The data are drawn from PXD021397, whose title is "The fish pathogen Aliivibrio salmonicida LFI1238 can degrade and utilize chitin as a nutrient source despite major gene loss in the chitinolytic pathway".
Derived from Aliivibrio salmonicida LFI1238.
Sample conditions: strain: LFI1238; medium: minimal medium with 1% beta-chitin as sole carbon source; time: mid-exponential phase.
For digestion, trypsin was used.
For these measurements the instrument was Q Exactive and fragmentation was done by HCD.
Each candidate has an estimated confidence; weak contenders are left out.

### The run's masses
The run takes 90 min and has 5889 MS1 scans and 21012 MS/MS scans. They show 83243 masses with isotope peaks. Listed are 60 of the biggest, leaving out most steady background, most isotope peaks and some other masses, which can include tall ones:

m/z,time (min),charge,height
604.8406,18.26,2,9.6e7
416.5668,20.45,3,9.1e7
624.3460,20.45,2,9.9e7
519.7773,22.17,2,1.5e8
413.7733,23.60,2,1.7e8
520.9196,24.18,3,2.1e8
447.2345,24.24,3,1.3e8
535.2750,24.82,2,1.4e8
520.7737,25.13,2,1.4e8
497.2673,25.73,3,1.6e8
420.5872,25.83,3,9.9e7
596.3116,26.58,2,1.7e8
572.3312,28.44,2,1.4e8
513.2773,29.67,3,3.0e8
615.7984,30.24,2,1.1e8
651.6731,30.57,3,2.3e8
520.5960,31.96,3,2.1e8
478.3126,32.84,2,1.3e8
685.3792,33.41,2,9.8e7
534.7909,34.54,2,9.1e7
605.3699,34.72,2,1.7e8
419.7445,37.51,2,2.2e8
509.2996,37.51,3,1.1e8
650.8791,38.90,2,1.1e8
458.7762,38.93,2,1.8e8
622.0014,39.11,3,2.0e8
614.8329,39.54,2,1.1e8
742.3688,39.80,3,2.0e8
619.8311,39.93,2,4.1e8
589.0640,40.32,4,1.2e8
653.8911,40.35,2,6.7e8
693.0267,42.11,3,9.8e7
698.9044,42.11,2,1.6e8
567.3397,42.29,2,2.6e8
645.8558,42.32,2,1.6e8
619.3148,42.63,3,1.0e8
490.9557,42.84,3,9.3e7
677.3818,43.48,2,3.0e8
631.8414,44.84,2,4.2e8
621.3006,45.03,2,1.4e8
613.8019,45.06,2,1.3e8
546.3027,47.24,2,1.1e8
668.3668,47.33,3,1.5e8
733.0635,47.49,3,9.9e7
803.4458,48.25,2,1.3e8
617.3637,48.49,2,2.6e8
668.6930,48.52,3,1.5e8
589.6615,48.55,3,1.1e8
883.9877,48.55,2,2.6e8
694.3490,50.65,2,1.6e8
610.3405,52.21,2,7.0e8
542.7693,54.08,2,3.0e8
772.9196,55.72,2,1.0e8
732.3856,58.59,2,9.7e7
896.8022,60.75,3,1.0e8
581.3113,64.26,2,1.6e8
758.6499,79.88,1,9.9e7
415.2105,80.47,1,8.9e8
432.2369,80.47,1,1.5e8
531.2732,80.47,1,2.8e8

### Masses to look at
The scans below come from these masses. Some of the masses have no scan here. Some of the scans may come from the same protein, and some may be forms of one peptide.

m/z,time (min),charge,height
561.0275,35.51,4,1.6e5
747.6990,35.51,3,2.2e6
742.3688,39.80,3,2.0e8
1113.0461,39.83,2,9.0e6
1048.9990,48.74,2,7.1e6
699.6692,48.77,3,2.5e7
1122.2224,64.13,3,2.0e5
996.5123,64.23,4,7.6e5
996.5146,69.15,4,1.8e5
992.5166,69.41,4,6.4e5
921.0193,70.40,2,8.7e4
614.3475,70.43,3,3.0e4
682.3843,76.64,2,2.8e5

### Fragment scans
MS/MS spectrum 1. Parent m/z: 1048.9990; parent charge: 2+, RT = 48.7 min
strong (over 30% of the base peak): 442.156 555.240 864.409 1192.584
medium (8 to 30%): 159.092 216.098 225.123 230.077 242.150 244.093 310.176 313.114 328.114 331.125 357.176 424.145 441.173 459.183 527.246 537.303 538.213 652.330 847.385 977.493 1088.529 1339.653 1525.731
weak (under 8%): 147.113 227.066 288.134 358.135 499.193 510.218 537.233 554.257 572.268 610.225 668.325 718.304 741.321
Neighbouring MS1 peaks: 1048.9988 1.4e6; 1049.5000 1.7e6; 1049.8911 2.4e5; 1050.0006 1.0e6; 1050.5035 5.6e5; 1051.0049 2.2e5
Sequence: IQDNTWFSQLPDDNIYK, almost certain, 99%
Peak assignments: 147.113: y(1); 159.092: immonium W; 216.098: int. NT; 225.123: b(2)-17; 230.077: int. DN; 242.150: b(2); 244.093: int. QD; 288.134: int. TW; 310.176: y(2); 313.114: int. DNT-18; 328.114: int. PDD; 331.125: int. DNT; 357.176: b(3); 358.135: int. QDN; 442.156: int. PDDN; 459.183: int. QDNT; 537.303: y(4); 554.257: b(5)-18; 555.240: b(5)-17; 572.268: b(5); 652.330: y(5); 718.304: int. PDDNIY; 741.321: b(6)-17; 847.385: y(7)-17; 864.409: y(7); 977.493: y(8); 1088.529: y(9)-17; 1192.584: y(10); 1339.653: y(11); 1525.731: y(12)

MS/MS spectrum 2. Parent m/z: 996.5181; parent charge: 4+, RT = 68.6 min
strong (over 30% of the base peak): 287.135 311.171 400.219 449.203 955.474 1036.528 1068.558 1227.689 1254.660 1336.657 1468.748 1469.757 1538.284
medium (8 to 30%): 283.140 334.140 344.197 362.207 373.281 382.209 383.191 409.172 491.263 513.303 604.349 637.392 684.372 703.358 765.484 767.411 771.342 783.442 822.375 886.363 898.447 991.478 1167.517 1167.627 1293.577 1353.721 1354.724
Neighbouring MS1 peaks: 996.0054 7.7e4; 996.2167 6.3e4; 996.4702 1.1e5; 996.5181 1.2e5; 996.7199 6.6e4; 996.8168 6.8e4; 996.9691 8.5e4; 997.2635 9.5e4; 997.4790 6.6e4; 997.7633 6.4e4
Sequence: NTALLFTFPLINHLINNNQDQNYM[+15.9949]EEIKYTLLK picked at isotope +1, about even, 45%
Peak assignments: 287.135: b(3); 344.197: int. LFT-18; 362.207: int. LFT; 373.281: y(3); 382.209: b(4)-18; 383.191: b(4)-17; 400.219: b(4); 513.303: b(5); 637.392: y(5); 765.484: y(6); 955.474: y(23)^3

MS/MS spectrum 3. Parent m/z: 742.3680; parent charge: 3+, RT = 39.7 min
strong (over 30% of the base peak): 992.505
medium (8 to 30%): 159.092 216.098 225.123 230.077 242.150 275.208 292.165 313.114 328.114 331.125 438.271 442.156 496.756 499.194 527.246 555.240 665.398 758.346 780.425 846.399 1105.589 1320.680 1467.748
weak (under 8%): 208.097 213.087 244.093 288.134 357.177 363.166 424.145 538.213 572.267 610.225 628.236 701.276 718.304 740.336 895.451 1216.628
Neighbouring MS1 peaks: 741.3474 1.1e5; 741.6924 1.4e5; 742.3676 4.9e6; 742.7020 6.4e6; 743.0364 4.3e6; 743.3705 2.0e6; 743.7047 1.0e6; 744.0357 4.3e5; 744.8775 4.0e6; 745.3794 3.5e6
Compared with scan 1, the neutral mass is about 128.10 Da heavier. Shared peaks include that scan's b(2), b(3) and b(5). Moved by the same mass: that scan's y(1) to 275.208 (y(2) here), y(2) to 438.271 (y(3) here), y(4) to 665.398 (y(5) here), y(5) to 780.425 (y(6) here), y(7) to 992.505 (y(8) here).
Sequence: IQDNTWFSQLPDDNIYKK, almost certain, 99%
Peak assignments: 159.092: immonium W; 213.087: int. PD; 216.098: int. NT; 225.123: b(2)-17; 230.077: int. DN; 242.150: b(2); 244.093: int. QD; 275.208: y(2); 288.134: int. TW; 292.165: int. YK; 313.114: int. DNT-18; 328.114: int. PDD; 331.125: int. DNT; 357.177: b(3); 363.166: int. FSQ; 438.271: y(3); 442.156: int. PDDN; 496.756: y(8)^2; 555.240: b(5)-17; 572.267: b(5); 665.398: y(5); 718.304: int. PDDNIY; 740.336: b(6)-18; 758.346: b(6); 780.425: y(6); 895.451: y(7); 992.505: y(8); 1105.589: y(9); 1216.628: y(10)-17; 1320.680: y(11); 1467.748: y(12)

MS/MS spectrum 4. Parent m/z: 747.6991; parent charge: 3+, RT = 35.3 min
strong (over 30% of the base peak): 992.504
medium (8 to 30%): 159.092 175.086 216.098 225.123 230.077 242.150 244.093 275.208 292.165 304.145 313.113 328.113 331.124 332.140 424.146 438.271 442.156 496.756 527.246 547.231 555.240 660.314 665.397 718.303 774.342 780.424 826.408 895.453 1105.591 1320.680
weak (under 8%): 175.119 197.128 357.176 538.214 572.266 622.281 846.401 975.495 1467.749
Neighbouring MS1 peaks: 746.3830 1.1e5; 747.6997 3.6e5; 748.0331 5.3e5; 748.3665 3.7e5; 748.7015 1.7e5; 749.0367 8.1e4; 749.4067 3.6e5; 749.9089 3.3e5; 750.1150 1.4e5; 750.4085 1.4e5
Relative to scan 3, the neutral mass is about 15.99 Da heavier. The peaks in common include scan 3's y(5), y(6), y(7), y(8), y(8)^2, y(9), y(11) and y(12). Moved by the same mass: scan 3's b(6) to 774.342.
Sequence: IQDNTW[+15.9949]FSQLPDDNIYKK, highly likely, 90%
Peak assignments: 159.092: immonium W; 216.098: int. NT; 225.123: b(2)-17; 230.077: int. DN; 242.150: b(2); 244.093: int. QD; 275.208: y(2); 292.165: int. YK; 313.113: int. DNT-18; 328.113: int. PDD; 331.124: int. DNT; 357.176: b(3); 438.271: y(3); 442.156: int. PDDN; 496.756: y(8)^2; 555.240: b(5)-17; 572.266: b(5); 665.397: y(5); 718.303: int. PDDNIY; 774.342: b(6); 780.424: y(6); 826.408: y(13)-18^2; 895.453: y(7); 992.504: y(8); 1105.591: y(9); 1320.680: y(11); 1467.749: y(12)

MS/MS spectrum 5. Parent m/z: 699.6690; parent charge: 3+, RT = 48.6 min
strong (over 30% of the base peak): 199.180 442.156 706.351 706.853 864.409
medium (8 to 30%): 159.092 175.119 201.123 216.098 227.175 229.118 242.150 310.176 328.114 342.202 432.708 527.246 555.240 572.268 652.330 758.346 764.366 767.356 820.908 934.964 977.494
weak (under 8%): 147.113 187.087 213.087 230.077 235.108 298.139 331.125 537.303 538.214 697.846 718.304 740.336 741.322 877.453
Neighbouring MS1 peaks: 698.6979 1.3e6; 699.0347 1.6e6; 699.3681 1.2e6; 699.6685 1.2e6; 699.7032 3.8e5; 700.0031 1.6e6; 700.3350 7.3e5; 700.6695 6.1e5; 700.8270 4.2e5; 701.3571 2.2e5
The same neutral mass as scan 1, in a different charge state and at about the same time. Recurring here: scan 1's b(2), b(5), y(1), y(2), y(4), y(5), y(7) and y(8).
Sequence: IQDNTWFSQLPDDNIYK, almost certain, 99%
Peak assignments: 147.113: y(1); 159.092: immonium W; 242.150: b(2); 310.176: y(2); 328.114: int. PDD; 331.125: int. DNT; 432.708: y(7)^2; 442.156: int. PDDN; 537.303: y(4); 555.240: b(5)-17; 572.268: b(5); 652.330: y(5); 718.304: int. PDDNIY; 740.336: b(6)-18; 741.322: b(6)-17; 758.346: b(6); 767.356: y(6); 864.409: y(7); 977.494: y(8)

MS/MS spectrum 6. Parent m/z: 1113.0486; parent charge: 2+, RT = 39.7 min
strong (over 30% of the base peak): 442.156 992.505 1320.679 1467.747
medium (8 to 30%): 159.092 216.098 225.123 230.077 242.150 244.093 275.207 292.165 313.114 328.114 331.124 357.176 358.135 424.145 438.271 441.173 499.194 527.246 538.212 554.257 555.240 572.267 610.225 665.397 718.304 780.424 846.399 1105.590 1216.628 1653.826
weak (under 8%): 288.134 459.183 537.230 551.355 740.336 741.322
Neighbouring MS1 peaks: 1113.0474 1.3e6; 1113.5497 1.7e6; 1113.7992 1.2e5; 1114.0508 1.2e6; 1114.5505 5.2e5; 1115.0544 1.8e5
The same neutral mass as scan 3, at another charge and at about the same time. Shared peaks include scan 3's y(2), y(3), y(5), y(6), y(8), y(9), y(11) and y(12).
Sequence: IQDNTWFSQLPDDNIYKK, almost certain, 99%
Peak assignments: 159.092: immonium W; 216.098: int. NT; 225.123: b(2)-17; 230.077: int. DN; 242.150: b(2); 244.093: int. QD; 275.207: y(2); 288.134: int. TW; 292.165: int. YK; 313.114: int. DNT-18; 328.114: int. PDD; 331.124: int. DNT; 357.176: b(3); 358.135: int. QDN; 438.271: y(3); 442.156: int. PDDN; 459.183: int. QDNT; 551.355: y(4); 554.257: b(5)-18; 555.240: b(5)-17; 572.267: b(5); 665.397: y(5); 718.304: int. PDDNIY; 740.336: b(6)-18; 741.322: b(6)-17; 780.424: y(6); 992.505: y(8); 1105.590: y(9); 1216.628: y(10)-17; 1320.679: y(11); 1467.747: y(12); 1653.826: y(13)

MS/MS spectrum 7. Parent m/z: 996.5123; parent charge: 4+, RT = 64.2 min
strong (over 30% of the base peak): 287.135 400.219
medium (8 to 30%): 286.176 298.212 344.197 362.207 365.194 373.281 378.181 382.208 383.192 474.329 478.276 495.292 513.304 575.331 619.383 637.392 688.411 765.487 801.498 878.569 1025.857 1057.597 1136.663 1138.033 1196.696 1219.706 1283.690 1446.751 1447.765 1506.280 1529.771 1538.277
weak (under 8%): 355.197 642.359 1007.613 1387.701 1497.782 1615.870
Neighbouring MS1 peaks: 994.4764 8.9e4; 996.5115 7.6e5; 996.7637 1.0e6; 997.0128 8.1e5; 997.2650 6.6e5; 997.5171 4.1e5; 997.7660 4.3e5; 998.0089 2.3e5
Sequence: NTALLFTFPLINHLINNNQDQN[+0.9840]YM[+15.9949]EEIKYTLLK, less likely, 25%; alternatively NTALLFTFPLINHLINNN[+0.9840]QDQNYM[+15.9949]EEIKYTLLK, less likely, 15%; alternatively NTALLFTFPLINHLINN[+0.9840]NQDQNYM[+15.9949]EEIKYTLLK, less likely, 15%; alternatively NTALLFTFPLINHLIN[+0.9840]NNQDQNYM[+15.9949]EEIKYTLLK, less likely, 15%
Too few site-determining ions to place the modification firmly.
Peak assignments, assuming the first: 286.176: int. TAL; 287.135: b(3); 298.212: int. ALL; 344.197: int. LFT-18; 362.207: int. LFT; 365.194: int. INH; 373.281: y(3); 382.208: b(4)-18; 383.192: b(4)-17; 400.219: b(4); 474.329: y(4); 478.276: int. LINH; 495.292: b(5)-18; 513.304: b(5); 575.331: int. PLINH; 619.383: y(5)-18; 637.392: y(5); 688.411: int. PLINHL; 765.487: y(6); 878.569: y(7); 1007.613: y(8); 1025.857: y(25)^3; 1136.663: y(9); 1138.033: y(18)^2; 1283.690: y(10); 1446.751: y(11); 1447.765: y(11)+i; 1497.782: y(12)-64; 1506.280: y(25)-64^2; 1529.771: y(25)-17^2; 1538.277: y(25)^2

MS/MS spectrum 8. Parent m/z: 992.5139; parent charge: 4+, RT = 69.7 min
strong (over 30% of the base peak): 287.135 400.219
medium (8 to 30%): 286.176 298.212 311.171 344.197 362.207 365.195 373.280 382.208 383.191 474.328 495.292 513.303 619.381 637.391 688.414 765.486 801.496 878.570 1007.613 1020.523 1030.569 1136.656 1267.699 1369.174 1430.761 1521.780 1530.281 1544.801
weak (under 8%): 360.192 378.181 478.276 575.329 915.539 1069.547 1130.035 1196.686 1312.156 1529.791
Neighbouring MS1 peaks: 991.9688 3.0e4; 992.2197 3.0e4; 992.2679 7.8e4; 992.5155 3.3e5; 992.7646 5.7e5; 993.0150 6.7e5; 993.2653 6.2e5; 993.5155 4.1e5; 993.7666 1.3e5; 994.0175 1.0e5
Sequence: NTALLFTFPLINHLINNN[+0.9840]QDQNYMEEIKYTLLK, less likely, 25%; alternatively NTALLFTFPLINHLINN[+0.9840]NQDQNYMEEIKYTLLK, less likely, 25%; alternatively NTALLFTFPLINHLIN[+0.9840]NNQDQNYMEEIKYTLLK, less likely, 25%; alternatively NTALLFTFPLINHLINNNQ[+0.9840]DQNYMEEIKYTLLK, less likely, 10%
Too few site-determining ions to place the modification firmly.
Peak assignments, assuming the first: 286.176: int. TAL; 287.135: b(3); 298.212: int. ALL; 344.197: int. LFT-18; 362.207: int. LFT; 365.195: int. INH; 373.280: y(3); 382.208: b(4)-18; 383.191: b(4)-17; 400.219: b(4); 474.328: y(4); 478.276: int. LINH; 495.292: b(5)-18; 513.303: b(5); 575.329: int. PLINH; 619.381: y(5)-18; 637.391: y(5); 688.414: int. PLINHL; 765.486: y(6); 878.570: y(7); 1007.613: y(8); 1020.523: y(25)^3; 1069.547: y(26)^3; 1130.035: y(18)^2; 1136.656: y(9); 1267.699: y(10); 1430.761: y(11); 1530.281: y(25)^2; 1544.801: y(12)

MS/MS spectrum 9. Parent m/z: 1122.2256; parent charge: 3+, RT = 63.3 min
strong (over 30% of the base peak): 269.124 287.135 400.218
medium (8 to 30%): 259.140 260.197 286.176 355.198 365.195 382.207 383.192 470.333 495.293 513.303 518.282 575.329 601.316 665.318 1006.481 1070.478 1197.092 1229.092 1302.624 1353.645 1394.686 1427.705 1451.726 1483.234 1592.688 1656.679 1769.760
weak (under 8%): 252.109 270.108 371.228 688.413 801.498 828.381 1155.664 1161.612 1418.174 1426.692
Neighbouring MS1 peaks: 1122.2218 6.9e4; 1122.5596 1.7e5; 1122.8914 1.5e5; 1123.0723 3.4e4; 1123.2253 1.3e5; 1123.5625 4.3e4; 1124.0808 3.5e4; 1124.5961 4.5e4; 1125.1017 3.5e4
Sequence: NTALLFTFPLINHLIN[+0.9840]NNQDQNYM[+15.9949]EEIK, less likely, 30%; alternatively NTALLFTFPLINHLINN[+0.9840]NQDQNYM[+15.9949]EEIK, less likely, 25%; alternatively NTALLFTFPLINHLINNN[+0.9840]QDQNYM[+15.9949]EEIK, less likely, 25%; alternatively NTALLFTFPLINHLINNNQ[+0.9840]DQNYM[+15.9949]EEIK, less likely, 10%
Too few site-determining ions to place the modification firmly.
Peak assignments, assuming the first: 252.109: int. NH; 259.140: a(3); 260.197: y(2); 269.124: b(3)-18; 270.108: b(3)-17; 286.176: int. TAL; 287.135: b(3); 365.195: int. INH; 371.228: y(3)-18; 382.207: b(4)-18; 383.192: b(4)-17; 400.218: b(4); 495.293: b(5)-18; 513.303: b(5); 518.282: y(4); 575.329: int. PLINH; 601.316: y(5)-64; 665.318: y(5); 688.413: int. PLINHL; 828.381: y(6); 1006.481: y(8)-64; 1070.478: y(8); 1197.092: y(20)-64^2; 1229.092: y(20)^2; 1302.624: y(21)^2; 1394.686: y(23)-64^2; 1418.174: y(23)-17^2; 1426.692: y(23)^2; 1483.234: y(24)^2; 1592.688: y(13)-64; 1656.679: y(13); 1769.760: y(14)

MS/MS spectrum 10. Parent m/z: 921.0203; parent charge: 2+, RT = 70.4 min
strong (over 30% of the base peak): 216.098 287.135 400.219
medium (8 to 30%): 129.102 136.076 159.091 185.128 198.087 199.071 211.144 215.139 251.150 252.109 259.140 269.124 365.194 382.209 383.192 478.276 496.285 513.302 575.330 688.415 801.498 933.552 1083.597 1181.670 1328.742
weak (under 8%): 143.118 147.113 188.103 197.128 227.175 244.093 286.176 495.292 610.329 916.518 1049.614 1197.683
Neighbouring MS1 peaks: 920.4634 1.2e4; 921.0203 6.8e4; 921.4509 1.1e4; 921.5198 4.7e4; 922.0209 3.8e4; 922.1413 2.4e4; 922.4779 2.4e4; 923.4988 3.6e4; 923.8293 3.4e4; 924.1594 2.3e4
Sequence: NTALLFTFPLINHLIN, almost certain, 99%
Peak assignments: 185.128: int. AL; 188.103: a(2); 198.087: b(2)-18; 199.071: b(2)-17; 211.144: int. PL; 216.098: b(2); 227.175: int. LL; 251.150: int. HL; 252.109: int. NH; 259.140: a(3); 269.124: b(3)-18; 286.176: int. TAL; 287.135: b(3); 365.194: int. INH; 382.209: b(4)-18; 383.192: b(4)-17; 400.219: b(4); 478.276: y(4)-18; 495.292: b(5)-18; 496.285: y(4); 513.302: b(5); 575.330: int. PLINH; 610.329: y(5); 688.415: int. PLINHL; 916.518: y(8)-17; 933.552: y(8); 1181.670: y(10); 1328.742: y(11)

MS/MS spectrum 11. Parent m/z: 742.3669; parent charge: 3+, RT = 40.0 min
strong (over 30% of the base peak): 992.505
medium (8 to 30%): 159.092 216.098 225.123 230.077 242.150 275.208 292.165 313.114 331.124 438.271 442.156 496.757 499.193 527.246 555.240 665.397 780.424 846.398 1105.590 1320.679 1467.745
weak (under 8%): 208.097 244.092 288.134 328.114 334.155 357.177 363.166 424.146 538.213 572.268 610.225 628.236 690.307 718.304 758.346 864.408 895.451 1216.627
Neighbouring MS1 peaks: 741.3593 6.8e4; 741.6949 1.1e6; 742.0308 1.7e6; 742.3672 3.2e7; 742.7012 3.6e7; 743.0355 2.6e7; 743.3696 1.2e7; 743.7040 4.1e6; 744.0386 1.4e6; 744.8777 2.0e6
The same precursor as scan 3 and at about the same time. The peaks in common include scan 3's y(5), y(6), y(7), y(8), y(8)^2, y(9), y(11) and y(12).
Sequence: IQDNTWFSQLPDDNIYKK, almost certain, 99%
Peak assignments: 159.092: immonium W; 216.098: int. NT; 225.123: b(2)-17; 230.077: int. DN; 242.150: b(2); 244.092: int. QD; 275.208: y(2); 288.134: int. TW; 292.165: int. YK; 313.114: int. DNT-18; 328.114: int. PDD; 331.124: int. DNT; 334.155: int. WF; 357.177: b(3); 363.166: int. FSQ; 438.271: y(3); 442.156: int. PDDN; 496.757: y(8)^2; 555.240: b(5)-17; 572.268: b(5); 665.397: y(5); 718.304: int. PDDNIY; 758.346: b(6); 780.424: y(6); 895.451: y(7); 992.505: y(8); 1105.590: y(9); 1216.627: y(10)-17; 1320.679: y(11); 1467.745: y(12)

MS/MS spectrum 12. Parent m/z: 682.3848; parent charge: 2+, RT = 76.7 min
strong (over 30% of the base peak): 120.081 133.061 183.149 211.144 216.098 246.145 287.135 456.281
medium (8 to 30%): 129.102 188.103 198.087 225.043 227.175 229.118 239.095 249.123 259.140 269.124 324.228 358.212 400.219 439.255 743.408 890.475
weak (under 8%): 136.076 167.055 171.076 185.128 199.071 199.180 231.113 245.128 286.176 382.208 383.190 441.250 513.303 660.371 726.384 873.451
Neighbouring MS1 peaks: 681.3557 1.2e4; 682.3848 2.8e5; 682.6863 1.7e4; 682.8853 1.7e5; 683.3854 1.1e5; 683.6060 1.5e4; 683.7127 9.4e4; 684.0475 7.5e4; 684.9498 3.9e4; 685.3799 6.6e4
Against scan 10, this peptide measures about 477.27 Da lighter. Recurring here: scan 10's b(2), b(3), b(4) and b(5). Shifted by that mass: that scan's y(5) to 133.061 (y(1) here), y(8) to 456.281 (y(4) here).
Sequence: NTALLFTFPLIN, almost certain, 99%
Peak assignments: 120.081: immonium F; 133.061: y(1); 183.149: int. PL-28; 185.128: int. AL; 188.103: a(2); 198.087: b(2)-18; 199.071: b(2)-17; 199.180: int. LL-28; 211.144: int. PL; 216.098: b(2); 227.175: int. LL; 229.118: y(2)-17; 231.113: int. FT-18; 245.128: int. FP; 246.145: y(2); 249.123: int. FT; 259.140: a(3); 269.124: b(3)-18; 286.176: int. TAL; 287.135: b(3); 324.228: int. PLI; 358.212: int. FPL; 382.208: b(4)-18; 383.190: b(4)-17; 400.219: b(4); 439.255: y(4)-17; 456.281: y(4); 513.303: b(5); 660.371: b(6); 743.408: b(7)-18; 890.475: b(8)-18

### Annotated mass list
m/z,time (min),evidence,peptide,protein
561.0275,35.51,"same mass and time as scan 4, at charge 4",IQDNTW[+15.9949]FSQLPDDNIYKK,"Exported protein, putative phage protein (B6EGM7)"
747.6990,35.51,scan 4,IQDNTW[+15.9949]FSQLPDDNIYKK,"Exported protein, putative phage protein (B6EGM7)"
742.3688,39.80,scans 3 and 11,IQDNTWFSQLPDDNIYKK,"Exported protein, putative phage protein (B6EGM7)"
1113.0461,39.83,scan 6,IQDNTWFSQLPDDNIYKK,"Exported protein, putative phage protein (B6EGM7)"
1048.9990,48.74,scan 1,IQDNTWFSQLPDDNIYK,"Exported protein, putative phage protein (B6EGM7)"
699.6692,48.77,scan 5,IQDNTWFSQLPDDNIYK,"Exported protein, putative phage protein (B6EGM7)"
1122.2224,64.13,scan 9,NTALLFTFPLINHLIN[+0.9840]NNQDQNYM[+15.9949]EEIK (site uncertain),"Exported protein, putative phage protein (B6EGM7)"
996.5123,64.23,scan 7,NTALLFTFPLINHLINNNQDQN[+0.9840]YM[+15.9949]EEIKYTLLK (only a guess),"Exported protein, putative phage protein (B6EGM7), if the peptide is right"
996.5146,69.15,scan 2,NTALLFTFPLINHLINNNQDQNYM[+15.9949]EEIKYTLLK picked at isotope +1 (only a guess),"Exported protein, putative phage protein (B6EGM7), if the peptide is right"
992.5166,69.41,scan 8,NTALLFTFPLINHLINNN[+0.9840]QDQNYMEEIKYTLLK (only a guess),"Exported protein, putative phage protein (B6EGM7), if the peptide is right"
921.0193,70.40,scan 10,NTALLFTFPLINHLIN,"Exported protein, putative phage protein (B6EGM7)"
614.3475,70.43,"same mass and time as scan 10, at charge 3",NTALLFTFPLINHLIN,"Exported protein, putative phage protein (B6EGM7)"
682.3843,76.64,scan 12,NTALLFTFPLIN,"Exported protein, putative phage protein (B6EGM7)"

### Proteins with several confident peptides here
- Scans 1, 3, 4, 5, 6, 9, 10, 11 and 12: 5 peptides of Exported protein, putative phage protein (VSAL_I1922, B6EGM7). These scans cover residues 327-354 and 360-377 of its 741 residues. Scans 2, 7 and 8 may belong here too.